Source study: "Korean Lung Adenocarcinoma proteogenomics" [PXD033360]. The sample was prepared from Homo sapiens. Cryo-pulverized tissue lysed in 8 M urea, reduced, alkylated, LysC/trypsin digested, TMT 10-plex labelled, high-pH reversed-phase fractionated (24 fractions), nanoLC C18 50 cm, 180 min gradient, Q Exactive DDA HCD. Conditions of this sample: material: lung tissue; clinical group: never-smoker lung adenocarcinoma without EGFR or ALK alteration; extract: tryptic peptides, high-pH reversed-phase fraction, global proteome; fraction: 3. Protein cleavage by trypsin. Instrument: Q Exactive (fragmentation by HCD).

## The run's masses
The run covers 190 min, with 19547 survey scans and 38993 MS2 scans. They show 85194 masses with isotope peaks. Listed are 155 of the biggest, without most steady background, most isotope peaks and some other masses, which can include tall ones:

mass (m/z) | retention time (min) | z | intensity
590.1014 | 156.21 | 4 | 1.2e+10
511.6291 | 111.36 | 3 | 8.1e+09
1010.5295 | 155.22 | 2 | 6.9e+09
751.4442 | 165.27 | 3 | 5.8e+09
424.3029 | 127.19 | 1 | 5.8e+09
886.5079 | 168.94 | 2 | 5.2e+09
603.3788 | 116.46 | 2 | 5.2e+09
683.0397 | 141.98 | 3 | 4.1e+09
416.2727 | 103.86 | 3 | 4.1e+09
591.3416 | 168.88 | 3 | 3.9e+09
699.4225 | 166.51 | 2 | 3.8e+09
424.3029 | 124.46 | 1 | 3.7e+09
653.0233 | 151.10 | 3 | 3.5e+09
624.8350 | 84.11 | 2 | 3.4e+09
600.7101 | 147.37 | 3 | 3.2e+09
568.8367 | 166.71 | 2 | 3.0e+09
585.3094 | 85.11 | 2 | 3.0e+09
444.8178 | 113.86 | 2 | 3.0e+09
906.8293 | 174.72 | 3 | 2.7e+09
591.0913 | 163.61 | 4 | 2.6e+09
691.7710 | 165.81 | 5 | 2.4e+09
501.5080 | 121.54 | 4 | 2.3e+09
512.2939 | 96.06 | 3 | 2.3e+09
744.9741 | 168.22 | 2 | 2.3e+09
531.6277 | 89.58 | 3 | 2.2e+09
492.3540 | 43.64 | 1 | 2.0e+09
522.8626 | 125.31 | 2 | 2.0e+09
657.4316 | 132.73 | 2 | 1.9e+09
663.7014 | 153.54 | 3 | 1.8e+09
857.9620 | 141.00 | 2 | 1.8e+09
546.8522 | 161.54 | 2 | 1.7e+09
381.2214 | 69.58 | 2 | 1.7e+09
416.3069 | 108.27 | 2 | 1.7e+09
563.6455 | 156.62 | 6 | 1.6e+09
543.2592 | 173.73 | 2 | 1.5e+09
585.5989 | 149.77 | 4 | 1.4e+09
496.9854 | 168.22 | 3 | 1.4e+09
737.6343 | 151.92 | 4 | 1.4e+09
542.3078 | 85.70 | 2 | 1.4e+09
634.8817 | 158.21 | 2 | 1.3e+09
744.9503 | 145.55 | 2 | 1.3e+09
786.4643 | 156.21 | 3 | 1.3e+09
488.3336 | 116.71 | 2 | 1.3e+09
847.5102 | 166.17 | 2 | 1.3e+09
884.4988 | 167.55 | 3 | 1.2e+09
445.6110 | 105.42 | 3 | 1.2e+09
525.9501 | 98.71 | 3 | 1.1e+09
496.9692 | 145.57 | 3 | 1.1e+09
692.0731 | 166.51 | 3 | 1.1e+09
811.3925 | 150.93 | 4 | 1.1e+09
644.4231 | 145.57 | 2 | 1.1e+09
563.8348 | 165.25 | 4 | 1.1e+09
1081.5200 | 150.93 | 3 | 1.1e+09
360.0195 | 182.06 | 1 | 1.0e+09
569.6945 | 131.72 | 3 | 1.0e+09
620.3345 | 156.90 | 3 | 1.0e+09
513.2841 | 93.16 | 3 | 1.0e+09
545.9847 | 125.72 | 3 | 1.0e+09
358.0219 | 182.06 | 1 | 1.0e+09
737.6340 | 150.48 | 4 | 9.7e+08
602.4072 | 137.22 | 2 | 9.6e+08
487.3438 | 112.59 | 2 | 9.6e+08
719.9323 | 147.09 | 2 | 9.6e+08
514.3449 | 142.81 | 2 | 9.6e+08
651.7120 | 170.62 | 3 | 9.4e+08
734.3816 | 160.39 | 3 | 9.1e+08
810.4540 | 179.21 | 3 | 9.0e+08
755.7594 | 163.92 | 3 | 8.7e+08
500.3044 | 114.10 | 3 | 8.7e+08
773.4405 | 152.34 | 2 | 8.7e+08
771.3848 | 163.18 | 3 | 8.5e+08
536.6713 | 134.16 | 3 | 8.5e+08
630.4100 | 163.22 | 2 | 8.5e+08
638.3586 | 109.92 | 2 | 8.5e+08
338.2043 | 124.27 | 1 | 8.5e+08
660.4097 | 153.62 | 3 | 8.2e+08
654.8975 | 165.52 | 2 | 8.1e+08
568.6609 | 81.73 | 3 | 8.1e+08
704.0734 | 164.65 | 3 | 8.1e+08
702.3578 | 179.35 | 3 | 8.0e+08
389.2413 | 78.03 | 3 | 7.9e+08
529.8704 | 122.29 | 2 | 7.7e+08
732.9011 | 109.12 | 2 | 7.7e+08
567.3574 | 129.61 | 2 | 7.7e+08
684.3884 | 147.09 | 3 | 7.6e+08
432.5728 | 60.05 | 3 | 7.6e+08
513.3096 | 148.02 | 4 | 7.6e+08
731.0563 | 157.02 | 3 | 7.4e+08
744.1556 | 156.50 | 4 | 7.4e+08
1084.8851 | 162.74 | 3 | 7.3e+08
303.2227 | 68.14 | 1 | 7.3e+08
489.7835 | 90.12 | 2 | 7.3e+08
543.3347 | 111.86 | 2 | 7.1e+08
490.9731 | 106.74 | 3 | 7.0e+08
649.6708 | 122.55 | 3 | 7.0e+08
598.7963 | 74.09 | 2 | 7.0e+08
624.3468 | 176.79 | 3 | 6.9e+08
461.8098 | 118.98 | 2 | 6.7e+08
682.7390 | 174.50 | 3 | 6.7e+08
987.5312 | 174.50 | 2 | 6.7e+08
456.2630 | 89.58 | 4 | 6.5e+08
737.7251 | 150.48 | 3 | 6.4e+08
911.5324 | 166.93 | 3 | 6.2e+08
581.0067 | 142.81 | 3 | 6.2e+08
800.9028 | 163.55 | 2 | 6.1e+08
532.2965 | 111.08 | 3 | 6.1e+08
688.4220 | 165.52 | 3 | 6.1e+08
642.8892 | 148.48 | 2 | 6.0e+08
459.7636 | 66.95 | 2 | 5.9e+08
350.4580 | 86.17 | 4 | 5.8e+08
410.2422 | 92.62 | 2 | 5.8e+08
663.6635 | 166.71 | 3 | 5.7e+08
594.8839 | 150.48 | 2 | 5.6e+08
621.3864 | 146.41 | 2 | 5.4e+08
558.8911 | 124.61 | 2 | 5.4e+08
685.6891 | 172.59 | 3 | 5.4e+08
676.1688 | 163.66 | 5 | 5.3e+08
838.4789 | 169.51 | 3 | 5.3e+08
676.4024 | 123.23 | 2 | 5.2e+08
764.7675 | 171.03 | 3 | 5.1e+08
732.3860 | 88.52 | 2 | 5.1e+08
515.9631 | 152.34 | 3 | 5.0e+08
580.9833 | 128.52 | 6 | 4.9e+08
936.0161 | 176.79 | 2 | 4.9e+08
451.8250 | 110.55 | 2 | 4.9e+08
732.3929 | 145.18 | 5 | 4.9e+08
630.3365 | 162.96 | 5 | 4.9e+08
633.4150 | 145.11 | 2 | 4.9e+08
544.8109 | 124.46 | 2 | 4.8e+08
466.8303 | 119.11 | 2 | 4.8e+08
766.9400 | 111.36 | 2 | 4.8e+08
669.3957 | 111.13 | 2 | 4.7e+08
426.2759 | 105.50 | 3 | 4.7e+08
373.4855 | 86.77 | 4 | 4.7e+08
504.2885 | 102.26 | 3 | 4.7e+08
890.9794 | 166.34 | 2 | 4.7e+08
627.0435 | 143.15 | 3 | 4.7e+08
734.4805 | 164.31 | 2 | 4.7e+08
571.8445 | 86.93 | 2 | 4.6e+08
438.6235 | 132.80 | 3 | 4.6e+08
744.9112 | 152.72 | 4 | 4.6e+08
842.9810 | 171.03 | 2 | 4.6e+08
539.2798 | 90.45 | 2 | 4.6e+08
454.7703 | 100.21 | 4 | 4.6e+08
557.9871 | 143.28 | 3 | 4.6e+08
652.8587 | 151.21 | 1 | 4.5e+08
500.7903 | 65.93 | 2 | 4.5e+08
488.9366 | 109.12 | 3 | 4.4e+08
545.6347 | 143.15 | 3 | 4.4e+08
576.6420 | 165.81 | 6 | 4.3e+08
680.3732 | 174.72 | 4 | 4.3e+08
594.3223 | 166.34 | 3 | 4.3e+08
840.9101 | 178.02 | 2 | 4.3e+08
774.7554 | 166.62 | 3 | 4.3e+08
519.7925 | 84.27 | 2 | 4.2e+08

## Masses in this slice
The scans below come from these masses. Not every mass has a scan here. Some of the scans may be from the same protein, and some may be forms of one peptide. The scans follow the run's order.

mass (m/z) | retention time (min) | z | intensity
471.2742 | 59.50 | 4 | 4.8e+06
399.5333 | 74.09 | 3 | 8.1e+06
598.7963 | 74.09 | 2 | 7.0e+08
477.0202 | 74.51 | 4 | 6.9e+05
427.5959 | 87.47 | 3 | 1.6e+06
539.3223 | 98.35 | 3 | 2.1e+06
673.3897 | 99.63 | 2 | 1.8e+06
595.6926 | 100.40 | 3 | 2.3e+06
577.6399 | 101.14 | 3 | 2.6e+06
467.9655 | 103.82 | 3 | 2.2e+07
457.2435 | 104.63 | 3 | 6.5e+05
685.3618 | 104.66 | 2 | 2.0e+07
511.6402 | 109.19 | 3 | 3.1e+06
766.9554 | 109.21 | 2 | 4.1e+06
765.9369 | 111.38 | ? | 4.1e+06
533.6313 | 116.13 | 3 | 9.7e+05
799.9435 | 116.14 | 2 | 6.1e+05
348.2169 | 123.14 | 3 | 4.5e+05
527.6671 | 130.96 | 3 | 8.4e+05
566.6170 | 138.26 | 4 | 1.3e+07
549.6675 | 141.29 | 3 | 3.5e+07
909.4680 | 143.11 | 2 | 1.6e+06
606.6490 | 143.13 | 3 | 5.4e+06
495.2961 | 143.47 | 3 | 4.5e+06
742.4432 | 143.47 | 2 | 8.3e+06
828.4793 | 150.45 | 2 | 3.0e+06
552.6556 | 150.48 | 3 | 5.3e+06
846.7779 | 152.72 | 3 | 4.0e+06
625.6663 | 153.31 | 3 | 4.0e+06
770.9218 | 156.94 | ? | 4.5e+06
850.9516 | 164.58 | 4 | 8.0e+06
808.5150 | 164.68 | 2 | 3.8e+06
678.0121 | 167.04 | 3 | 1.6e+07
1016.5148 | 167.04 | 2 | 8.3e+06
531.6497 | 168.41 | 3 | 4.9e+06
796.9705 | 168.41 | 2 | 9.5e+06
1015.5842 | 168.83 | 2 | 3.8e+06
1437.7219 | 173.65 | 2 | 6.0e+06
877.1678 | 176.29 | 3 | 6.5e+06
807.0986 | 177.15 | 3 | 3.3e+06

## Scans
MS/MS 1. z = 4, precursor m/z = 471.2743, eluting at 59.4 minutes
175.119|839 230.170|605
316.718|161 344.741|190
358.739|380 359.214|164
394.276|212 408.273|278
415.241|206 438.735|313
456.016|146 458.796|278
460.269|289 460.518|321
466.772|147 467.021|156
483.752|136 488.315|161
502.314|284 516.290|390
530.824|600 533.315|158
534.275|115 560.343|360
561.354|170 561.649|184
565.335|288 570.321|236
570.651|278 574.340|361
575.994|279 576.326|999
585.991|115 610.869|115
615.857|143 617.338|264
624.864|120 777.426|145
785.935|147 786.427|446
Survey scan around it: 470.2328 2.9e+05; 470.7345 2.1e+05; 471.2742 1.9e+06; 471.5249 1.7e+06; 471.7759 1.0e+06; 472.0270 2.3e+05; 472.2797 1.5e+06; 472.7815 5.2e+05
Peak identities: y1 = 175.119, intact tag = 230.170, b2 2+ = 358.739, b1 = 359.214, b3 2+ = 408.273, y3-NH3 = 415.241, b4 2+ = 458.796, prec-H2O 4+ = 466.772, prec-NH3 4+ = 467.021, y9 2+ = 483.752, b5 2+ = 502.314, y4-NH3 = 516.290, b6 2+ = 530.824, y4 = 533.315, y10 2+ = 534.275, b7-H2O 2+ = 565.335, b7 2+ = 574.340, b8-H2O 2+ = 615.857, y5-NH3 = 617.338, b8 2+ = 624.864
Candidates, best first: {"(tmt)-EK(tmt)VTSGSTTTTRR": 0.99}
Source protein: Fibrinogen alpha chain (FGA, P02671)

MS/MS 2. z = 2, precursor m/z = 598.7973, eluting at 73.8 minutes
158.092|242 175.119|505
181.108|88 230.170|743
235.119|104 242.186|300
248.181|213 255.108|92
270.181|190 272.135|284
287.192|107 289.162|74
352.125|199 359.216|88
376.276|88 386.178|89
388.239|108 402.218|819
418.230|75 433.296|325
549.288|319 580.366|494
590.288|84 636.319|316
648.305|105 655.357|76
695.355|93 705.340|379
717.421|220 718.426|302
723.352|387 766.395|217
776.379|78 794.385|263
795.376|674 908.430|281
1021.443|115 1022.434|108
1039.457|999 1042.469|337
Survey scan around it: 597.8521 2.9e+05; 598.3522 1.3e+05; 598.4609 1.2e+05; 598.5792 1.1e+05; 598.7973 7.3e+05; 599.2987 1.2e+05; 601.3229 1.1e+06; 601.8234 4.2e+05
Peak identities: y1-NH3 = 158.092, y1 = 175.119, intact tag = 230.170, y2-NH3 = 272.135, b1 = 287.192, y2 = 289.162, y3-NH3 = 386.178, b2 = 402.218, b3 = 549.288, prec-NH3 2+ = 590.288, b4 = 636.319, y6 = 648.305, a5 = 695.355, b5-H2O = 705.340, b5 = 723.352, a6 = 766.395, b6-H2O = 776.379, b6 = 794.385, y7 = 795.376, b7 = 908.430
Candidates, best first: {"(tmt)-GDFSSANNR": 0.99}
Source protein: Fibrinogen alpha chain (FGA, P02671)

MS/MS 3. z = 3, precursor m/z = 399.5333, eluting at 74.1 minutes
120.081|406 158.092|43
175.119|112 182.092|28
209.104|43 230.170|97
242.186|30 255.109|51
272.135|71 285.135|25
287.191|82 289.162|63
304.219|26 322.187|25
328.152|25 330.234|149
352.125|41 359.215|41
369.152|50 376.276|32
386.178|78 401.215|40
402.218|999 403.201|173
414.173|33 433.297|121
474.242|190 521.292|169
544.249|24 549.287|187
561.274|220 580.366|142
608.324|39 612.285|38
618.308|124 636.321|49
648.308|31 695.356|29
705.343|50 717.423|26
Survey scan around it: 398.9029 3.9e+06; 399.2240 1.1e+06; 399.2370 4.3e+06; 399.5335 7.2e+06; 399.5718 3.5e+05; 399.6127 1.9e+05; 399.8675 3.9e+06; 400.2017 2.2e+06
Same neutral mass as scan 2, in a different charge state and at about the same time. Recurring here: scan 2's b1, b2, b3, b4, y1, y2 and y6.
Peak identities: imm(F) = 120.081, y1-NH3 = 158.092, y1 = 175.119, intact tag = 230.170, y2-NH3 = 272.135, b1 = 287.191, y2 = 289.162, y3-NH3 = 386.178, b2 = 402.218, y3 = 403.201, y4 = 474.242, a3 = 521.292, y5-NH3 = 544.249, b3 = 549.287, y5 = 561.274, a4 = 608.324, b4-H2O = 618.308, b4 = 636.321, y6 = 648.308, b5-H2O = 705.343
Candidates, best first: {"(tmt)-GDFSSANNR": 0.99}
Source protein: Fibrinogen alpha chain (FGA, P02671)

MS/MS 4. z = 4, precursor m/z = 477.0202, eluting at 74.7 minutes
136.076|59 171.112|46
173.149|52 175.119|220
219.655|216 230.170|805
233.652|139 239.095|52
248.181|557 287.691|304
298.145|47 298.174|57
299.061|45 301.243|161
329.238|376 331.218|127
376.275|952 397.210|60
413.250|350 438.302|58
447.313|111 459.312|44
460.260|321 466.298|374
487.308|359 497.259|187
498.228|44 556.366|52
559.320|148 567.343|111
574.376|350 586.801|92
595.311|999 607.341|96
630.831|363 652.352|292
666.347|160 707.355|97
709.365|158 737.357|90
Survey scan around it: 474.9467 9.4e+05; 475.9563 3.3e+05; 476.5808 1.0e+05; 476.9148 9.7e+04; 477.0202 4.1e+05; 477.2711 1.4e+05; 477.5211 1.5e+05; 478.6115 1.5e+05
Peak identities: intact tag = 230.170, b2 2+ = 233.652, y3 2+ = 287.691, b3 2+ = 298.174, a1 = 301.243, b1 = 329.238, y1 = 376.275, b8 3+ = 397.210, a2 = 438.302, y2-H2O = 459.312, b2 = 466.298, PRED internal = 498.228, y3-H2O = 556.366, a3 = 567.343, y3 = 574.376, b8-NH3 2+ = 586.801, b8 2+ = 595.311, y9 2+ = 607.341, b9 2+ = 630.831, b10 2+ = 666.347
Candidates, best first: {"(tmt)-VHEPPREDAAPTK(tmt)": 0.99}
Source protein: Nuclear receptor corepressor 2 (NCOR2, Q9Y618)

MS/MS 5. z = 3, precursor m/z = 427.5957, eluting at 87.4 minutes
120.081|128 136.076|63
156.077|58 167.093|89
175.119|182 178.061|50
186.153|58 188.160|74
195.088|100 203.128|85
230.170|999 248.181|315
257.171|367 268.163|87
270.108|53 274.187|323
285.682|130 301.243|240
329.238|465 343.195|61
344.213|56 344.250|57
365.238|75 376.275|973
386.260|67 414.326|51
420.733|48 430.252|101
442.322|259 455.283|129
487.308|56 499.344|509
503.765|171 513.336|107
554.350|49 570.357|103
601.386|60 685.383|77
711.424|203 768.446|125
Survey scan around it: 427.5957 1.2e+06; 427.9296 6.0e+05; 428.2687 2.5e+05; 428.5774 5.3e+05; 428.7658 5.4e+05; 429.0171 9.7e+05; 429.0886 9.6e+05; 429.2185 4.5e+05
Peak identities: GH-CO internal = 167.093, GH internal = 195.088, intact tag = 230.170, y2 2+ = 257.171, IGP internal = 268.163, GPD internal = 270.108, y3 2+ = 285.682, a1 = 301.243, b1 = 329.238, y4 2+ = 343.195, y1 = 376.275, a2 = 414.326, b2 = 442.322, b3 = 499.344, y2 = 513.336, y3 = 570.357, y4 = 685.383, b5 = 711.424, b6 = 768.446
Candidates, best first: {"(tmt)-VIGPDGHK(tmt)": 0.99}
Source protein: Fibrinogen alpha chain (FGA, P02671)

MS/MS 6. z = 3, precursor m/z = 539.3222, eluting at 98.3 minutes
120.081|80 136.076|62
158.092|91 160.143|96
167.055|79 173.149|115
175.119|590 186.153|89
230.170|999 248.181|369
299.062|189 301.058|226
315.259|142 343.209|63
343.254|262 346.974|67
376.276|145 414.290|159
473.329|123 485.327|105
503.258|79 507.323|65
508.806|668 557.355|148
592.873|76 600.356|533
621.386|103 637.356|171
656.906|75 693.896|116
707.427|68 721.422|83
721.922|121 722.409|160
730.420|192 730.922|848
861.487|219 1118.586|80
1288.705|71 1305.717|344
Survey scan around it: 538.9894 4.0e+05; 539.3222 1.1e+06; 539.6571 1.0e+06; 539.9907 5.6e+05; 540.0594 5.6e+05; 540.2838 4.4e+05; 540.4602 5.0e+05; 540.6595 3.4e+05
Peak identities: y1-NH3 = 158.092, y1 = 175.119, intact tag = 230.170, a1 = 315.259, b1 = 343.254, b2 = 414.290, b3 = 485.327, y5 = 503.258, y8 2+ = 508.806, b7 2+ = 557.355, b8 2+ = 592.873, b4 = 600.356, b9 2+ = 621.386, y11 2+ = 637.356, b10 2+ = 656.906, b11 2+ = 721.422, b11 2+ 13C = 721.922
Candidates, best first: {"(tmt)-LAADVGK(tmt)AGAER": 0.99}
Source protein: ADP/ATP translocase 2 (SLC25A5, P05141)

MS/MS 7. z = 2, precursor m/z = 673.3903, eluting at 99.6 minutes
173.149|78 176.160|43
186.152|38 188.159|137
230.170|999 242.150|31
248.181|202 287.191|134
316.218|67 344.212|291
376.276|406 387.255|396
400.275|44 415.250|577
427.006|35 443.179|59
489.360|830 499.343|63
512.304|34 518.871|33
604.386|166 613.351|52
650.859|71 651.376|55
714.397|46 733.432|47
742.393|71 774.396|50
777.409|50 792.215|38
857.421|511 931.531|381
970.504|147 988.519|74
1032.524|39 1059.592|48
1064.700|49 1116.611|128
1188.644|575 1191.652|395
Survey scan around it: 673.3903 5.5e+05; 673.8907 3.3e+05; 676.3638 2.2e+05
Peak identities: intact tag = 230.170, b1 = 287.191, a2 = 316.218, b2 = 344.212, y1 = 376.276, a3 = 387.255, b3 = 415.250, PTED internal = 443.179, y2 = 489.360, b4 = 512.304, y3 = 604.386, b5 = 613.351, a6 = 714.397, y4 = 733.432, b6 = 742.393, b7 = 857.421, y6 = 931.531, b8 = 970.504, y8 = 1059.592
Candidates, best first: {"(tmt)-GGAPTEDLK(tmt)": 0.99}
Source protein: Mesothelin (MSLN, Q13421)

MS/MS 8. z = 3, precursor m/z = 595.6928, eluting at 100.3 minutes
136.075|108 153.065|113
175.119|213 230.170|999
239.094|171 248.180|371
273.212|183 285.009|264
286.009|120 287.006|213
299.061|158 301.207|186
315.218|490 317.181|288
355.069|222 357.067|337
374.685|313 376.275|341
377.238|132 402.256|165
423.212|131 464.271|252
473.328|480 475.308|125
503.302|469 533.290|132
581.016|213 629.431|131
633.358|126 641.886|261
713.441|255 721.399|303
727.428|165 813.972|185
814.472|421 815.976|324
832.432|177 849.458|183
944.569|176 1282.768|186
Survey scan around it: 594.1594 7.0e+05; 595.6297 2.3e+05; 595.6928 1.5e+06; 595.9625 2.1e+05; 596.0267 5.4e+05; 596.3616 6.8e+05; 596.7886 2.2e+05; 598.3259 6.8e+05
Peak identities: intact tag = 230.170, a1 = 273.212, b1 = 301.207, y3 2+ = 315.218, y1 = 376.275, b2 = 402.256, y6-NH3 2+ = 464.271, y2 = 473.328, a3 = 475.308, b3 = 503.302, y3 = 629.431, y9 2+ = 641.886, b5 = 713.441, y4-NH3 = 727.428, y6 = 944.569, y9 = 1282.768
Candidates, best first: {"(tmt)-ATTPLQTVDRPK(tmt)": 0.99}
Source protein: Isoform 7 of Sorbin and SH3 domain-containing protein 2 (SORBS2, O94875-7) (or a close relative)

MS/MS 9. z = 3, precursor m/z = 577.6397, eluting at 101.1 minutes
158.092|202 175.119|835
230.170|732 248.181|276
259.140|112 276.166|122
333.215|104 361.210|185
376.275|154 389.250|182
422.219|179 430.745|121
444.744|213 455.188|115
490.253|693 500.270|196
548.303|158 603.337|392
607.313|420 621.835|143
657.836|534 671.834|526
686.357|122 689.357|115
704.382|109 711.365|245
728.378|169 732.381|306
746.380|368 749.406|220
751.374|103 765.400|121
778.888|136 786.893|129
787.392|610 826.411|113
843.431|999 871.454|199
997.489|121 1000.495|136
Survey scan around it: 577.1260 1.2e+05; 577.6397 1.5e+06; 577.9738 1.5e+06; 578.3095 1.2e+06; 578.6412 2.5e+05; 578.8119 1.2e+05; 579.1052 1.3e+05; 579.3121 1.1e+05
Peak identities: y1-NH3 = 158.092, y1 = 175.119, intact tag = 230.170, y2-NH3 = 259.140, y2 = 276.166, a1 = 333.215, b1 = 361.210, y3 = 389.250, y8 2+ = 422.219, b5 2+ = 444.744, PGGNE internal = 455.188, b2 = 490.253, y9 2+ = 500.270, b3 = 603.337, b9 2+ = 607.313, b10 2+ = 671.834, y6 = 689.357, a4 = 704.382, b11 2+ = 728.378, b4 = 732.381, y7 = 746.380, y8-NH3 = 826.411, y8 = 843.431, b5-NH3 = 871.454
Candidates, best first: {"(tmt)-MELERPGGNEITR": 0.99}
Source protein: Fibrinogen alpha chain (FGA, P02671)

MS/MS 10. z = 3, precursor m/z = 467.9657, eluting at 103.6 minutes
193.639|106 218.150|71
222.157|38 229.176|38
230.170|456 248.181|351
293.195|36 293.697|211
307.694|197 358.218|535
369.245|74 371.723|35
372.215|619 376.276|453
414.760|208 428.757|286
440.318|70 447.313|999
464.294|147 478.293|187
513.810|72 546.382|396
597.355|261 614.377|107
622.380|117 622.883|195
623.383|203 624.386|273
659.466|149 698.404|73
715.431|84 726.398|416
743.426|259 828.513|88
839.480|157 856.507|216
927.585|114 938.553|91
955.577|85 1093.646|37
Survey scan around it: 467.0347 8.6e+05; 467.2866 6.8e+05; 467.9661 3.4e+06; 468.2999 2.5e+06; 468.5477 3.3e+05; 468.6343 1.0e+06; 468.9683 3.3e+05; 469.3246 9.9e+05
Peak identities: b1 2+ = 193.639, intact tag = 230.170, b3 2+ = 307.694, b4 2+ = 372.215, y1 = 376.276, b5 2+ = 428.757, y2 = 447.313, b6 2+ = 478.293, b7 2+ = 513.810, y3 = 546.382, b3-NH3 = 597.355, b3 = 614.377, y4 = 659.466, a4 = 715.431, b4-NH3 = 726.398, b4 = 743.426, a5 = 828.513, b5-NH3 = 839.480, b5 = 856.507, a6 = 927.585, b6-NH3 = 938.553, b6 = 955.577
Candidates, best first: {"(tmt)-RVEELVAK(tmt)": 0.99}
Source protein: Arginine and glutamate-rich protein 1 (ARGLU1, Q9NWB6)

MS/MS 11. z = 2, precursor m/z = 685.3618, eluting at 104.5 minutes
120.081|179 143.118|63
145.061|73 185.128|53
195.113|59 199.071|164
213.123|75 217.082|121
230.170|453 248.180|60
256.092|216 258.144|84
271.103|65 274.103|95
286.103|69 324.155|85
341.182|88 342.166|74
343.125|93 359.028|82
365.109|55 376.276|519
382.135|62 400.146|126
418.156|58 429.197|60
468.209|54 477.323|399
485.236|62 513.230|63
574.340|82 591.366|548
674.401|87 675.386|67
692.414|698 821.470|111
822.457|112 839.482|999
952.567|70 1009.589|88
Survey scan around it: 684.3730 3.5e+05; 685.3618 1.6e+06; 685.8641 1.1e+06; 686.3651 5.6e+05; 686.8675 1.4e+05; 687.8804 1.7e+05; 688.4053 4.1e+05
Peak identities: imm(F) = 120.081, b2 = 145.061, SE-H2O internal = 199.071, SE internal = 217.082, intact tag = 230.170, b3-H2O = 256.092, SGI internal = 258.144, b3 = 274.103, b4-H2O = 343.125, y1 = 376.276, b5-H2O = 400.146, b5 = 418.156, y2 = 477.323, b6-H2O = 513.230, y3-NH3 = 574.340, y3 = 591.366, y4-H2O = 674.401, y4-NH3 = 675.386, y4 = 692.414, y5-H2O = 821.470, y5-NH3 = 822.457, y5 = 839.482, y6 = 952.567, y7 = 1009.589
Candidates, best first: {"GSESGIFTNTK(tmt)": 0.99}
Source protein: Fibrinogen alpha chain (FGA, P02671)

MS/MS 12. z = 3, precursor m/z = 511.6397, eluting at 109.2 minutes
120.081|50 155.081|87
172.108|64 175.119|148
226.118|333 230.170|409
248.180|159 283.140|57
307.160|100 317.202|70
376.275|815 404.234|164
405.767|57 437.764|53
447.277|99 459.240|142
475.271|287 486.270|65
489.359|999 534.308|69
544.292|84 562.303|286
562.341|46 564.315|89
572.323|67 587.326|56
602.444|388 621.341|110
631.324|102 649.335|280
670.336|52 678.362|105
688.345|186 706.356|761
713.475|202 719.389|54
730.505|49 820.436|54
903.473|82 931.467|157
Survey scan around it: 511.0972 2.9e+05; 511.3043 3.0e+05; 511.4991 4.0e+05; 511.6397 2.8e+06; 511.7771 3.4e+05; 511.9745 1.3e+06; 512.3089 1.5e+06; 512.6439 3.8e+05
Peak identities: GP internal = 155.081, PQ internal = 226.118, intact tag = 230.170, GPQ internal = 283.140, b1 = 317.202, y1 = 376.275, b2 = 404.234, y5-NH3 2+ = 405.767, a3 = 447.277, b3 = 475.271, y2 = 489.359, a4 = 534.308, b4-H2O = 544.292, b4 = 562.303, y3 = 602.444, a5 = 621.341, b5-H2O = 631.324, b5 = 649.335, a6 = 678.362, b6-H2O = 688.345, b6 = 706.356, y4-NH3 = 713.475, y4 = 730.505, a8 = 903.473, b8 = 931.467
Candidates, best first: {"(tmt)-SSASSGPQILK(tmt)": 0.99}
Source protein: Integrin alpha-5 (ITGA5, P08648)

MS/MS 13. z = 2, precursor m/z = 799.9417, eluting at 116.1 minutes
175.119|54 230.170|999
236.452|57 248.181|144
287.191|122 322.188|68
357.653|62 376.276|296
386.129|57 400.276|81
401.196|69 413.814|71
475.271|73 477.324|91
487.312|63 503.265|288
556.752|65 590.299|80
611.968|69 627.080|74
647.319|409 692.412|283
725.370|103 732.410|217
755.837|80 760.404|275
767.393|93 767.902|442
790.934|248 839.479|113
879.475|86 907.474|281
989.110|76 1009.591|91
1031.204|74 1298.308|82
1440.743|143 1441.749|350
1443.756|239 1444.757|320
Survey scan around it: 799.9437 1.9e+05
Against scan 11, this peptide measures about 229.16 Da heavier. The peaks in common include that scan's y1, y2, y4, y5 and y7. Shifted by that mass: scan 11's b3 to 503.265, b5 to 647.319.
Peak identities: intact tag = 230.170, b1 = 287.191, y1 = 376.276, a3 = 475.271, y2 = 477.324, b3 = 503.265, b4 = 590.299, b5 = 647.319, y4 = 692.412, a6 = 732.410, b6 = 760.404, prec-H2O 2+ = 790.934, y5 = 839.479, a7 = 879.475, b7 = 907.474, y7 = 1009.591
Candidates, best first: {"(tmt)-GSESGIFTNTK(tmt)": 0.99}
Source protein: Fibrinogen alpha chain (FGA, P02671)

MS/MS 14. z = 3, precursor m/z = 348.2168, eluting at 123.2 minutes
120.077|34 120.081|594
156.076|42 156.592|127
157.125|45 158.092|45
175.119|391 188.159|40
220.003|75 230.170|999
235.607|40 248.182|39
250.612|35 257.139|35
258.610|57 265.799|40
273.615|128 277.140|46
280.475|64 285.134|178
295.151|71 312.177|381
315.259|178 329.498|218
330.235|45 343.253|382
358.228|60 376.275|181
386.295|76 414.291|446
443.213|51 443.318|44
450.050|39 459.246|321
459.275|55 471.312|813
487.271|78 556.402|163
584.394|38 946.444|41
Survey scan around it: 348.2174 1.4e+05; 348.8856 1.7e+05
Peak identities: imm(F) = 120.081, y2 2+ = 156.592, y1-NH3 = 158.092, y1 = 175.119, intact tag = 230.170, FH-CO internal = 257.139, FH internal = 285.134, y2-NH3 = 295.151, y2 = 312.177, a1 = 315.259, b1 = 343.253, a2 = 386.295, b2 = 414.291, a3 = 443.318, y3 = 459.246, b3 = 471.312, a4 = 556.402, b4 = 584.394
Candidates, best first: {"(tmt)-LAGLFHR": 0.98}
Source protein: GPI ethanolamine phosphate transferase 3, catalytic subunit (PIGO, Q8TEQ8)

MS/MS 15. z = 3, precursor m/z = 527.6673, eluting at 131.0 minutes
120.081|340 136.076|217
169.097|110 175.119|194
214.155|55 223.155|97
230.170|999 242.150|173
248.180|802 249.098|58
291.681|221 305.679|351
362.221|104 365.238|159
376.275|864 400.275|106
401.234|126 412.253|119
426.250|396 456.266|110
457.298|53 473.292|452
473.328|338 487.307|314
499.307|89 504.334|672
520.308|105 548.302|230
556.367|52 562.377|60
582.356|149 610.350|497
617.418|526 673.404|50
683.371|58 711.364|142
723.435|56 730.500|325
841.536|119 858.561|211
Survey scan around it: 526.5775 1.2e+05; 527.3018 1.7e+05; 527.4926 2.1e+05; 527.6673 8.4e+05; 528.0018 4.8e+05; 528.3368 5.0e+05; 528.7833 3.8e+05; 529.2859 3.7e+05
Peak identities: -
Candidates, best first: unknown

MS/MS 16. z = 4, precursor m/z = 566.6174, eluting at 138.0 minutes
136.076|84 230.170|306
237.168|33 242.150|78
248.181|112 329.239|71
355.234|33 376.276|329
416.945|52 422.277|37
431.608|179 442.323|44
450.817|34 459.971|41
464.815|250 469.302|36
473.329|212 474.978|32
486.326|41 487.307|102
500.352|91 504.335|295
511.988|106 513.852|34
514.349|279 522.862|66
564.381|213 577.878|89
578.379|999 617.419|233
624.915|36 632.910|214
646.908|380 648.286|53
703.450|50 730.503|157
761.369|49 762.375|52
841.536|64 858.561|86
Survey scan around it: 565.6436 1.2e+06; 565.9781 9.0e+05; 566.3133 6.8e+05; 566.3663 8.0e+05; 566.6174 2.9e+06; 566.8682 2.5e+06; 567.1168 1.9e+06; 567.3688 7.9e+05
Peak identities: intact tag = 230.170, IQ internal = 242.150, b1 = 329.239, IQL internal = 355.234, y1 = 376.276, b7 3+ = 431.608, b2 = 442.323, b4 2+ = 464.815, b8 3+ = 469.302, y6 2+ = 486.326, y2-NH3 = 487.307, y2 = 504.335, b9 3+ = 511.988, b5 2+ = 514.349, b6 2+ = 578.379, y3 = 617.419, b7 2+ = 646.908, b8 2+ = 703.450, y4 = 730.503, y5-NH3 = 841.536, y5 = 858.561
Candidates, best first: {"(tmt)-VIEK(tmt)VQHIQLLQK(tmt)": 0.99}
Source protein: Fibrinogen alpha chain (FGA, P02671)

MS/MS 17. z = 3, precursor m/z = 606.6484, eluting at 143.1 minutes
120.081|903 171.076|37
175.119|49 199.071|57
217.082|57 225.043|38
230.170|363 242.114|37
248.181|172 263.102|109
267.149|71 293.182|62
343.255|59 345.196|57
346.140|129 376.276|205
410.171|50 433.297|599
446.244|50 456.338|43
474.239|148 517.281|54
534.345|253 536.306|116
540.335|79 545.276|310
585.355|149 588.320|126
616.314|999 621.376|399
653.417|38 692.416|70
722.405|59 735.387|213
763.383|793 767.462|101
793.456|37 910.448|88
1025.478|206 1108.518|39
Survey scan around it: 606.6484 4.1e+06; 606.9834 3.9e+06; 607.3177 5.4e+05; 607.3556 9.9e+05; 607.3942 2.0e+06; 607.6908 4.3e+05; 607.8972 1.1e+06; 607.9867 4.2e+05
Peak identities: imm(F) = 120.081, DT-H2O internal = 199.071, DT internal = 217.082, intact tag = 230.170, FD internal = 263.102, b1 = 345.196, y1 = 376.276, FFD internal = 410.171, y2 = 433.297, a2 = 446.244, b2 = 474.239, a3 = 517.281, y3 = 534.345, b3 = 545.276, a4 = 588.320, b4 = 616.314, y4 = 621.376, y5 = 692.416, a5 = 735.387, b5 = 763.383, y6 = 793.456, b6 = 910.448, b7 = 1025.478, b8-H2O = 1108.518
Candidates, best first: {"(tmt)-DEAAFFDTASTGK(tmt)": 0.99}
Source protein: Fibrinogen alpha chain (FGA, P02671)

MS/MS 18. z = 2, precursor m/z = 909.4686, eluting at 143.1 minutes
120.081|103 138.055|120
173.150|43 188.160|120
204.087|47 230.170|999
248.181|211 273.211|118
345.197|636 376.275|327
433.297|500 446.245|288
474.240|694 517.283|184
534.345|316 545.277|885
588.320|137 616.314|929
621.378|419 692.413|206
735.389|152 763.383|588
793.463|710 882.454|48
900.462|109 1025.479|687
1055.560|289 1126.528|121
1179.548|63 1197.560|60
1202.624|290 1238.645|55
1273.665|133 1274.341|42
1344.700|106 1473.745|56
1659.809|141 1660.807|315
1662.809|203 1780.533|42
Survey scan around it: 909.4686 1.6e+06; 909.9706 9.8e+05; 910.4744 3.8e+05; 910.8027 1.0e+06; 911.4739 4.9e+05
The same neutral mass as scan 17, at another charge and at about the same time. The peaks in common include scan 17's b5, b7, y1, y2, y3, y4, y5 and y6.
Peak identities: imm(F) = 120.081, intact tag = 230.170, b1 = 345.197, y1 = 376.275, y2 = 433.297, a2 = 446.245, b2 = 474.240, a3 = 517.283, y3 = 534.345, b3 = 545.277, a4 = 588.320, b4 = 616.314, y4 = 621.378, y5 = 692.413, a5 = 735.389, b5 = 763.383, y6 = 793.463, prec-H2O 2+ = 900.462, b7 = 1025.479, y8 = 1055.560, b8 = 1126.528, b9-H2O = 1179.548, b9 = 1197.560, y9 = 1202.624, y10 = 1273.665, y11 = 1344.700, y12 = 1473.745
Candidates, best first: {"(tmt)-DEAAFFDTASTGK(tmt)": 0.99}
Source protein: Fibrinogen alpha chain (FGA, P02671)

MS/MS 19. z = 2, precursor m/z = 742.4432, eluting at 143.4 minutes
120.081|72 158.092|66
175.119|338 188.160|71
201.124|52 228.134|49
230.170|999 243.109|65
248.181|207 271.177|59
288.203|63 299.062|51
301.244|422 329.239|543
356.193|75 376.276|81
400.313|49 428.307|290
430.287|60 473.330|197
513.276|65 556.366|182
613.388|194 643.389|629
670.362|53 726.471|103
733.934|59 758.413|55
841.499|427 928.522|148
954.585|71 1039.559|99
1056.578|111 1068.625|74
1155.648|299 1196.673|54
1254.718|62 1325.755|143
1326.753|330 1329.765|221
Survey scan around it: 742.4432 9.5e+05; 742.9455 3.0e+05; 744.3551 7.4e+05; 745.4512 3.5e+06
Peak identities: y1-NH3 = 158.092, y1 = 175.119, VQ internal = 228.134, intact tag = 230.170, NQ internal = 243.109, y2-NH3 = 271.177, y2 = 288.203, a1 = 301.244, b1 = 329.239, LNQ internal = 356.193, a2 = 400.313, b2 = 428.307, y4-NH3 = 513.276, b3 = 556.366, b4 = 613.388, y5 = 643.389, b5 = 726.471, prec-NH3 2+ = 733.934, y6 = 758.413, b6 = 841.499, y8 = 928.522, b7 = 954.585, y9-NH3 = 1039.559, y9 = 1056.578, b8 = 1068.625, y10 = 1155.648, b9 = 1196.673
Candidates, best first: {"(tmt)-VVQGIDLNQIR": 0.99}
Source protein: FGGY carbohydrate kinase domain-containing protein (FGGY, Q96C11)

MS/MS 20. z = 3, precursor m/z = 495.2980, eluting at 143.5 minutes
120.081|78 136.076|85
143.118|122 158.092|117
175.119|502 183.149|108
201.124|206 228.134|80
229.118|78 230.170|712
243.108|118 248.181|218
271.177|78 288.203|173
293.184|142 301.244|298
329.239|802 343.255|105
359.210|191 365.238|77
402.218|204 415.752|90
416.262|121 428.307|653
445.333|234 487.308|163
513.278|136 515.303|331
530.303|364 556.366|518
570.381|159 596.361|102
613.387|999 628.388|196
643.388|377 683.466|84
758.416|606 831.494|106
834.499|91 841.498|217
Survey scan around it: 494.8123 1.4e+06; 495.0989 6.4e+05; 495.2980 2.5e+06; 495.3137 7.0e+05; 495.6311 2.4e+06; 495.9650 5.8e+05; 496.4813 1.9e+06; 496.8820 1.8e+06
The same neutral mass as scan 19, at another charge and at about the same time. Shared peaks include scan 19's b2, b3, b4, b6, y1, y2, y5 and y6.
Peak identities: y1-NH3 = 158.092, y1 = 175.119, ID-CO internal = 201.124, VQ internal = 228.134, ID internal = 229.118, intact tag = 230.170, NQ internal = 243.108, y2-NH3 = 271.177, y2 = 288.203, a1 = 301.244, b1 = 329.239, y3 = 416.262, b2 = 428.307, y4-NH3 = 513.278, y4 = 530.303, b3 = 556.366, b4-NH3 = 596.361, b4 = 613.387, y5 = 643.388, y6 = 758.416, b6 = 841.498
Candidates, best first: {"(tmt)-VVQGIDLNQIR": 0.99}
Source protein: FGGY carbohydrate kinase domain-containing protein (FGGY, Q96C11)

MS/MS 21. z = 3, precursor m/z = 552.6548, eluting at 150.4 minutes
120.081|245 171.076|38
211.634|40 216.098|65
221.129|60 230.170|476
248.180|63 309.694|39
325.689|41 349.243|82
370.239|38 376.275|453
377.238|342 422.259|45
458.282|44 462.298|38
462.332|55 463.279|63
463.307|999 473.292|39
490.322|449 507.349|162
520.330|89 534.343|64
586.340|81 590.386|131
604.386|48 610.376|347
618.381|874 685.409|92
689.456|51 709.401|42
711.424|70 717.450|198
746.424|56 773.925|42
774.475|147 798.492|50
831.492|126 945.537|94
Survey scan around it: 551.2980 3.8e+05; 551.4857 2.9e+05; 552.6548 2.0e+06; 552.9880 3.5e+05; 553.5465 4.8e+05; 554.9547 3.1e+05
Peak identities: imm(F) = 120.081, NT internal = 216.098, intact tag = 230.170, a1 = 349.243, y1 = 376.275, b1 = 377.238, a2 = 462.332, y2 = 463.307, b2 = 490.322, a3 = 590.386, y3 = 610.376, b3 = 618.381, a4 = 689.456, y4 = 711.424, b4 = 717.450, b5 = 774.475, b6 = 831.492, b7 = 945.537
Candidates, best first: {"(tmt)-FLQVGGNTFSK(tmt)": 0.99}
Source protein: Tyrosine-protein kinase HCK (HCK, P08631)

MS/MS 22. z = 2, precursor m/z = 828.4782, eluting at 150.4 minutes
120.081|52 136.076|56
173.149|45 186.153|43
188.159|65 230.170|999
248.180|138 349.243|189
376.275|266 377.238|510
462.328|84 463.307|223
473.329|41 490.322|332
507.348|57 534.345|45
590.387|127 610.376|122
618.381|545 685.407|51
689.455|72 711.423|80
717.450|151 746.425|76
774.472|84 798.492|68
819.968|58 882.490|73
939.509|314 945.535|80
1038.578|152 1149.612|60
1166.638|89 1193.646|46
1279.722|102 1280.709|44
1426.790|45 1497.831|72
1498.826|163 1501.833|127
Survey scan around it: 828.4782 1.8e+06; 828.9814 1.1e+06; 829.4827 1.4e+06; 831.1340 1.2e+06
The same neutral mass as scan 21, at another charge and at about the same time. The peaks in common include that scan's b3, b4, b5, b7, y1, y2, y3 and y4.
Peak identities: imm(F) = 120.081, intact tag = 230.170, a1 = 349.243, y1 = 376.275, b1 = 377.238, a2 = 462.328, y2 = 463.307, b2 = 490.322, a3 = 590.387, y3 = 610.376, b3 = 618.381, a4 = 689.455, y4 = 711.423, b4 = 717.450, b5 = 774.472, prec-NH3 2+ = 819.968, y6 = 882.490, y7 = 939.509, b7 = 945.535, y8 = 1038.578, y9-NH3 = 1149.612, y9 = 1166.638, b9 = 1193.646, y10 = 1279.722
Candidates, best first: {"(tmt)-FLQVGGNTFSK(tmt)": 0.99}
Source protein: Tyrosine-protein kinase HCK (HCK, P08631)

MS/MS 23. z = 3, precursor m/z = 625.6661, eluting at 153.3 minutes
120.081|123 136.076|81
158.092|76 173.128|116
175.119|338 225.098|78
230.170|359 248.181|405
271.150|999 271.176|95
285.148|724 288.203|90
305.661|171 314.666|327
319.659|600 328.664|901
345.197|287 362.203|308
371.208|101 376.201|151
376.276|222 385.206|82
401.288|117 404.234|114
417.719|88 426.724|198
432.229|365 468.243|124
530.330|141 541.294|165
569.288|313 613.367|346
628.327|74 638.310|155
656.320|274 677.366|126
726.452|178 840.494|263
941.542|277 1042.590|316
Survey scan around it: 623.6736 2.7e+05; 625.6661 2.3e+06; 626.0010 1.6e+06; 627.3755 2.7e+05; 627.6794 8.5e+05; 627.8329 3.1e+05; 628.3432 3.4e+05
Peak identities: y1-NH3 = 158.092, y1 = 175.119, SH internal = 225.098, intact tag = 230.170, y2-NH3 = 271.176, b3 2+ = 285.148, y2 = 288.203, b4-H2O 2+ = 319.659, b4 2+ = 328.664, b1 = 345.197, b5-H2O 2+ = 376.201, b5 2+ = 385.206, y3 = 401.288, a2 = 404.234, b6-H2O 2+ = 426.724, b2 = 432.229, y4 = 530.330, a3 = 541.294, b3 = 569.288, y5-CH4SO = 613.367, a4 = 628.327, b4-H2O = 638.310, b4 = 656.320, y5 = 677.366, y6-CH4SO = 726.452, y7-CH4SO = 840.494, y8-CH4SO = 941.542, y9-CH4SO = 1042.590
Candidates, best first: {"(tmt)-DSHSLTTNIM(ox)EILR": 0.99}
Source protein: Fibrinogen alpha chain (FGA, P02671)

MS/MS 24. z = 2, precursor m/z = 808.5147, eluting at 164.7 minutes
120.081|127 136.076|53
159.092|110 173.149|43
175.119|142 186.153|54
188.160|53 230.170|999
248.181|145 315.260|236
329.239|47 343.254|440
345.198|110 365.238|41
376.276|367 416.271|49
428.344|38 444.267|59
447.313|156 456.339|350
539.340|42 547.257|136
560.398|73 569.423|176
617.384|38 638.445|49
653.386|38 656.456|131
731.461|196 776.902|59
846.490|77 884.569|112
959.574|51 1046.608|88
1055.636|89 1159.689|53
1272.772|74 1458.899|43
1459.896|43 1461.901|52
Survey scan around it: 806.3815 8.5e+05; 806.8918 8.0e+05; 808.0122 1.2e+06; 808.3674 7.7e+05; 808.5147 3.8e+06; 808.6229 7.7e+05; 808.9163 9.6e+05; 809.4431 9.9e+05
Peak identities: intact tag = 230.170, a1 = 315.260, b1 = 343.254, y1 = 376.276, a2 = 428.344, y2 = 447.313, b2 = 456.339, y3 = 560.398, b3 = 569.423, b4-H2O = 638.445, b4 = 656.456, y5 = 731.461, y6 = 846.490, b6 = 884.569, y7 = 959.574, y8 = 1046.608, b8 = 1055.636, y9 = 1159.689, y10 = 1272.772
Candidates, best first: {"(tmt)-ILLSLDGNLAK(tmt) at M+1": 0.99}
Source protein: E3 ubiquitin-protein ligase HERC2 (HERC2, O95714)

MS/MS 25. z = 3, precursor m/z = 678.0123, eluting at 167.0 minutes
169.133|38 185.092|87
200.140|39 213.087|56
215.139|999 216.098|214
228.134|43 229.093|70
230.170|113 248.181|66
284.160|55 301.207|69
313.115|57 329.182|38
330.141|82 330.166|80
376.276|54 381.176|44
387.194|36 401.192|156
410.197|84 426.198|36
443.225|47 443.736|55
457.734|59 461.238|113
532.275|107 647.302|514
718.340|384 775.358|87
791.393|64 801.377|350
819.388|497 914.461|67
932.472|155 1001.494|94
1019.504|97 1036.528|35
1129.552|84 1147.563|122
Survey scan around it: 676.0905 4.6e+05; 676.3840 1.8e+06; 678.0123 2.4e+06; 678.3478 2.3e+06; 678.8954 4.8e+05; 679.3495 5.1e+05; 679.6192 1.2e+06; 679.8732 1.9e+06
Peak identities: DP-CO internal = 185.092, NI-CO internal = 200.140, DP internal = 213.087, y2 = 215.139, SQ internal = 216.098, NI internal = 228.134, NN internal = 229.093, intact tag = 230.170, b1 = 301.207, LSQ internal = 329.182, TNN internal = 330.141, y3 = 330.166, b2-H2O = 443.225, b2 = 461.238, b3 = 532.275, b4 = 647.302, b5 = 718.340, a6 = 791.393, b6-H2O = 801.377, b6 = 819.388, b7-H2O = 914.461, b7 = 932.472, b8-H2O = 1001.494, b8 = 1019.504, b9-H2O = 1129.552, b9 = 1147.563
Candidates, best first: {"(tmt)-AC(cam)ADATLSQITNNIDPV": 0.99}
Source protein: Guanine nucleotide-binding protein G(I)/G(S)/G(T) subunit beta-1 (GNB1, P62873)

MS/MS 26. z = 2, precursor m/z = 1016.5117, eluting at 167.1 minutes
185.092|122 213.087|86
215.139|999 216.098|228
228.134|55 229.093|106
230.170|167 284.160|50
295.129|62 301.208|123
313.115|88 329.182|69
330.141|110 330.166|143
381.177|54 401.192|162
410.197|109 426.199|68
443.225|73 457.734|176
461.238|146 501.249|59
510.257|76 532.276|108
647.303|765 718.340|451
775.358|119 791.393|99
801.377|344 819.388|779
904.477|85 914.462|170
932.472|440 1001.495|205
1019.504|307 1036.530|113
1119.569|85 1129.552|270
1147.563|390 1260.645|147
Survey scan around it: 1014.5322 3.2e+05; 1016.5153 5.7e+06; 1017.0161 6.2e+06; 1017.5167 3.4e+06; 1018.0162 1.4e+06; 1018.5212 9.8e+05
The same neutral mass as scan 25, at another charge and at about the same time. The peaks in common include that scan's b4, b5, b6, b7, b8, b9, y2 and y3.
Peak identities: DP-CO internal = 185.092, DP internal = 213.087, y2 = 215.139, SQ internal = 216.098, NI internal = 228.134, NN internal = 229.093, intact tag = 230.170, b1 = 301.208, LSQ internal = 329.182, TNN internal = 330.141, y3 = 330.166, b2-H2O = 443.225, b2 = 461.238, b3 = 532.276, b4 = 647.303, b5 = 718.340, a6 = 791.393, b6-H2O = 801.377, b6 = 819.388, a7 = 904.477, b7-H2O = 914.462, b7 = 932.472, b8-H2O = 1001.495, b8 = 1019.504, a9 = 1119.569, b9-H2O = 1129.552, b9 = 1147.563, b10 = 1260.645
Candidates, best first: {"(tmt)-AC(cam)ADATLSQITNNIDPV": 0.99}
Source protein: Guanine nucleotide-binding protein G(I)/G(S)/G(T) subunit beta-1 (GNB1, P62873)

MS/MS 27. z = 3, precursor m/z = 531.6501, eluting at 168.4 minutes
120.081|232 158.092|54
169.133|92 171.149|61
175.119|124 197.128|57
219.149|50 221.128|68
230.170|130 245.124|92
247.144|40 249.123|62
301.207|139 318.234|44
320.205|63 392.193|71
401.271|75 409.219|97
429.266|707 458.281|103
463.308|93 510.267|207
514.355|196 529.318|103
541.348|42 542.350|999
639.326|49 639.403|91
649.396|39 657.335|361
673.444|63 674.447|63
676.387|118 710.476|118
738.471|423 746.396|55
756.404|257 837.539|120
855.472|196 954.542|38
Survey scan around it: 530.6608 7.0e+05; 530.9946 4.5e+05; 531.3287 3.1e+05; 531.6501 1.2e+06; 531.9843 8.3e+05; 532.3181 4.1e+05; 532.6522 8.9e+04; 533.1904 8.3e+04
Peak identities: imm(F) = 120.081, y1-NH3 = 158.092, PV-CO internal = 169.133, y1 = 175.119, PV internal = 197.128, VF-CO internal = 219.149, FT-CO internal = 221.128, intact tag = 230.170, y2-NH3 = 245.124, VF internal = 247.144, FT internal = 249.123, b1 = 301.207, y3-NH3 = 392.193, a2 = 401.271, y3 = 409.219, b2 = 429.266, y4 = 510.267, a3 = 514.355, b3 = 542.350, y5-H2O = 639.326, b4 = 639.403, y5 = 657.335, a5 = 710.476, b5 = 738.471, y6 = 756.404, b6 = 837.539, y7 = 855.472, y8 = 954.542
Candidates, best first: {"(tmt)-AQLPVVVFTFSR": 0.99}
Source protein: Superkiller complex protein 2 (SKIC2, Q15477)

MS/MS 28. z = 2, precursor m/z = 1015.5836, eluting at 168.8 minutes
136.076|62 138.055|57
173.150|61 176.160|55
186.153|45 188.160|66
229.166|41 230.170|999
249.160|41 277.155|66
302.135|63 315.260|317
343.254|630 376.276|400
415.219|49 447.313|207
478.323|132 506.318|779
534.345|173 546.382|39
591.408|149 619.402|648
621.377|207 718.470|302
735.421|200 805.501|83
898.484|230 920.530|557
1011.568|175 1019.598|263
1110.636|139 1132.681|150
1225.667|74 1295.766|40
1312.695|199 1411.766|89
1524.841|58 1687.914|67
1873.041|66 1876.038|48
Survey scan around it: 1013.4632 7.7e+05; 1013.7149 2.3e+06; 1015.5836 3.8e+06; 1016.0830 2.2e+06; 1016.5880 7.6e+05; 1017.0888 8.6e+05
Peak identities: imm(Y) = 136.076, intact tag = 230.170, YL-CO internal = 249.160, YL internal = 277.155, VSD internal = 302.135, a1 = 315.260, b1 = 343.254, y1 = 376.276, LVSD internal = 415.219, y2 = 447.313, a2 = 478.323, b2 = 506.318, y3 = 534.345, a3 = 591.408, b3 = 619.402, y4 = 621.377, b4 = 718.470, y5 = 735.421, b5 = 805.501, y6 = 898.484, b6 = 920.530, y7 = 1011.568, b7 = 1019.598, y8 = 1110.636, b8 = 1132.681, y9 = 1225.667, y10 = 1312.695, y11 = 1411.766, y12 = 1524.841, y13 = 1687.914
Candidates, best first: {"(tmt)-LYLVSDVLYNSSAK(tmt)": 0.99}
Source protein: U2 snRNP-associated SURP motif-containing protein (U2SURP, O15042)

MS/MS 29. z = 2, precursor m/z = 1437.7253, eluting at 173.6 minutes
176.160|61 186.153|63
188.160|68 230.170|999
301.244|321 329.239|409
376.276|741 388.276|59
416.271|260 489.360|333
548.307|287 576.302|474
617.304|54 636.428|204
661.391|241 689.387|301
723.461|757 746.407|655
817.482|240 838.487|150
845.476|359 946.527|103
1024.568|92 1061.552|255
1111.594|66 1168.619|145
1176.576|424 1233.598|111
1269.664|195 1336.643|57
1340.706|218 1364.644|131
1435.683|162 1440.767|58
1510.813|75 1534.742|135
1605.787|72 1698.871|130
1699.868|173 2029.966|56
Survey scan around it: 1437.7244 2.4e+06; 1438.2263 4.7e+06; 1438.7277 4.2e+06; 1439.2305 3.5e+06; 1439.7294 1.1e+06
Peak identities: intact tag = 230.170, a1 = 301.244, b1 = 329.239, y1 = 376.276, a2 = 388.276, b2 = 416.271, y2 = 489.360, a3 = 548.307, b3 = 576.302, y3 = 636.428, a4 = 661.391, b4 = 689.387, y4 = 723.461, b5 = 746.407, a6 = 817.482, y5 = 838.487, b6 = 845.476, b7 = 946.527, y6 = 1024.568, b8 = 1061.552, y7 = 1111.594, y8 = 1168.619, b9 = 1176.576, b10 = 1233.598, y9 = 1269.664, a11 = 1336.643, y10 = 1340.706, b11 = 1364.644, b12 = 1435.683, y12 = 1510.813, b13 = 1534.742, b14 = 1605.787, y14 = 1698.871, y14 13C = 1699.868, y17 = 2029.966
Candidates, best first: {"(tmt)-VSC(cam)LGVTDDGMAVATGSWDSFLK(tmt)": 0.99}
Source protein: Guanine nucleotide-binding protein G(I)/G(S)/G(T) subunit beta-1 (GNB1, P62873) (or a close relative)

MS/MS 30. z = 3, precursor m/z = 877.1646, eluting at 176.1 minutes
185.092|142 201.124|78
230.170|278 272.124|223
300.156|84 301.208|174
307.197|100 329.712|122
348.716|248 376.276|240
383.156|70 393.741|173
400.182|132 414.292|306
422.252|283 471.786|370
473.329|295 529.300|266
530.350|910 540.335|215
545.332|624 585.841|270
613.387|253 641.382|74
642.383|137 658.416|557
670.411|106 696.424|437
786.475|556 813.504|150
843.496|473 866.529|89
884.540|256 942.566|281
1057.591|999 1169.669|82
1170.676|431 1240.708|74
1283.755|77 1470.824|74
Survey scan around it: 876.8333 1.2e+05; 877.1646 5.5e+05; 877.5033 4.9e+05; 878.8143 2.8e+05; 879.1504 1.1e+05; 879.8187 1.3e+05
Peak identities: intact tag = 230.170, b1 = 301.208, y1 = 376.276, b2 = 414.292, y2-NH3 = 545.332, b8 = 1057.591, b9 = 1170.676, b10 = 1283.755
Candidates, best first: {"(tmt)-AIVDTVDNLLRPEALESWK(tmt) at M+2": 0.30}
Source protein: Adhesion G protein-coupled receptor L2 (ADGRL2, O95490), if the peptide is right

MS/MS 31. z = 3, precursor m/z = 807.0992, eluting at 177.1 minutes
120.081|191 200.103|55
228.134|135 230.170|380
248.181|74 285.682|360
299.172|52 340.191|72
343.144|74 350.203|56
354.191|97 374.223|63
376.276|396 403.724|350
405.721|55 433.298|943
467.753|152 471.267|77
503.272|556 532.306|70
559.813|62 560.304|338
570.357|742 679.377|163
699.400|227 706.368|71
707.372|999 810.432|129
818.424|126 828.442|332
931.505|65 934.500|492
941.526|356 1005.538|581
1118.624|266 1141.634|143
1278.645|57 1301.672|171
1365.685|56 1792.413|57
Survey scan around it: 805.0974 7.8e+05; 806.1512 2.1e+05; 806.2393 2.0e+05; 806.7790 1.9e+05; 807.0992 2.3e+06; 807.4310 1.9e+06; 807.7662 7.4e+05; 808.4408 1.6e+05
Peak identities: imm(F) = 120.081, QA internal = 200.103, VQ internal = 228.134, intact tag = 230.170, y3 2+ = 285.682, VQA internal = 299.172, y4 2+ = 350.203, b2 = 374.223, y1 = 376.276, y5-H2O 2+ = 405.721, y2 = 433.298, y6 2+ = 471.267, a3 = 532.306, b3 = 560.304, y3 = 570.357, a4 = 679.377, y4 = 699.400, b4 = 707.372, y5-H2O = 810.432, y5 = 828.442, b6 = 934.500, y6 = 941.526, b7 = 1005.538, b8 = 1118.624, y8 = 1141.634, b9 = 1278.645, y9 = 1301.672, b10 = 1365.685
Candidates, best first: {"(tmt)-GSWFVQALC(cam)SILEEHGK(tmt)": 0.99}
Source protein: Caspase-7 (CASP7, P55210)

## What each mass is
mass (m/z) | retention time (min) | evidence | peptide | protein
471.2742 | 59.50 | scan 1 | (tmt)-EK(tmt)VTSGSTTTTRR | FGA
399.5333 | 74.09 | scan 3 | (tmt)-GDFSSANNR | FGA
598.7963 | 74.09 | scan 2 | (tmt)-GDFSSANNR | FGA
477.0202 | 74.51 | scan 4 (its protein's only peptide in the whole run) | (tmt)-VHEPPREDAAPTK(tmt) | NCOR2 (rests on one peptide)
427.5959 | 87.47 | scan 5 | (tmt)-VIGPDGHK(tmt) | FGA
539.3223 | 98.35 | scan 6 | (tmt)-LAADVGK(tmt)AGAER | SLC25A5
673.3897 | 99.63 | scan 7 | (tmt)-GGAPTEDLK(tmt) | MSLN
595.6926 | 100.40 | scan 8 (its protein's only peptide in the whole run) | (tmt)-ATTPLQTVDRPK(tmt) | SORBS2 (or a close relative) (rests on one peptide)
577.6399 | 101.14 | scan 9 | (tmt)-MELERPGGNEITR | FGA
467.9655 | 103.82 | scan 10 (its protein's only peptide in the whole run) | (tmt)-RVEELVAK(tmt) | ARGLU1 (rests on one peptide)
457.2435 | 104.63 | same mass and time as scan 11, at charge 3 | GSESGIFTNTK(tmt) | FGA
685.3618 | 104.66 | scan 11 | GSESGIFTNTK(tmt) | FGA
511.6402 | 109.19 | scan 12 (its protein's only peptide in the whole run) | (tmt)-SSASSGPQILK(tmt) | ITGA5 (rests on one peptide)
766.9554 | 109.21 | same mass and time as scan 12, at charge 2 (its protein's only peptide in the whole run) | (tmt)-SSASSGPQILK(tmt) | ITGA5 (rests on one peptide)
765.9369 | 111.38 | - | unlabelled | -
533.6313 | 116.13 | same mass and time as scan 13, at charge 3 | (tmt)-GSESGIFTNTK(tmt) | FGA
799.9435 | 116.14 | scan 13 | (tmt)-GSESGIFTNTK(tmt) | FGA
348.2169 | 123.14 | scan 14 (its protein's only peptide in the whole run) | (tmt)-LAGLFHR | PIGO (rests on one peptide)
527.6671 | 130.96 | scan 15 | unlabelled | -
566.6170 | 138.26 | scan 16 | (tmt)-VIEK(tmt)VQHIQLLQK(tmt) | FGA
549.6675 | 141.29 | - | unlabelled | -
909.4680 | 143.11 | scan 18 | (tmt)-DEAAFFDTASTGK(tmt) | FGA
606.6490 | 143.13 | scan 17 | (tmt)-DEAAFFDTASTGK(tmt) | FGA
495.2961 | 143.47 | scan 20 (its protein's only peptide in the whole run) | (tmt)-VVQGIDLNQIR | FGGY (rests on one peptide)
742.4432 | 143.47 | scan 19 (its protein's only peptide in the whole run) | (tmt)-VVQGIDLNQIR | FGGY (rests on one peptide)
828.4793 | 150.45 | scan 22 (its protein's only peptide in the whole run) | (tmt)-FLQVGGNTFSK(tmt) | HCK (rests on one peptide)
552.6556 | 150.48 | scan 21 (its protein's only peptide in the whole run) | (tmt)-FLQVGGNTFSK(tmt) | HCK (rests on one peptide)
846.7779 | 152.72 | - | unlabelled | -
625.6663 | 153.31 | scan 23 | (tmt)-DSHSLTTNIM(ox)EILR | FGA
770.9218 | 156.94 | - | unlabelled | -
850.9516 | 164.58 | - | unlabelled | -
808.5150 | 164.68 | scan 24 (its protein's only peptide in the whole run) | (tmt)-ILLSLDGNLAK(tmt) at M+1 | HERC2 (rests on one peptide)
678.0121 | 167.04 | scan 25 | (tmt)-AC(cam)ADATLSQITNNIDPV | GNB1
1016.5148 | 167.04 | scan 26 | (tmt)-AC(cam)ADATLSQITNNIDPV | GNB1
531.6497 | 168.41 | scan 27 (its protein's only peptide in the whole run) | (tmt)-AQLPVVVFTFSR | SKIC2 (rests on one peptide)
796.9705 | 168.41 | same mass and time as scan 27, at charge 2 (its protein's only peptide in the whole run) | (tmt)-AQLPVVVFTFSR | SKIC2 (rests on one peptide)
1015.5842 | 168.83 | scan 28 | (tmt)-LYLVSDVLYNSSAK(tmt) | U2SURP
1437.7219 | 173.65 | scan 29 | (tmt)-VSC(cam)LGVTDDGMAVATGSWDSFLK(tmt) | GNB1 (or a close relative)
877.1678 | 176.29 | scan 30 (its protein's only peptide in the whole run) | (tmt)-AIVDTVDNLLRPEALESWK(tmt) at M+2 (only a guess) | ADGRL2, if the peptide is right (rests on one peptide)
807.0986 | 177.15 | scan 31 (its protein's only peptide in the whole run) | (tmt)-GSWFVQALC(cam)SILEEHGK(tmt) | CASP7 (rests on one peptide)

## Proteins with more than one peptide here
- Scans 1, 2, 3, 5, 9, 11, 13, 16, 17, 18 and 23: 8 peptides of Fibrinogen alpha chain (FGA, P02671). These scans cover residues 101-123, 145-157, 259-271, 447-459, 469-476, 515-527 and 548-558 of its 866 residues.
- Scans 25, 26 and 29: 2 peptides of Guanine nucleotide-binding protein G(I)/G(S)/G(T) subunit beta-1 (GNB1, P62873). These scans cover residues 24-40 and 315-337 of its 340 residues. 1 of the peptides could also come from a close relative.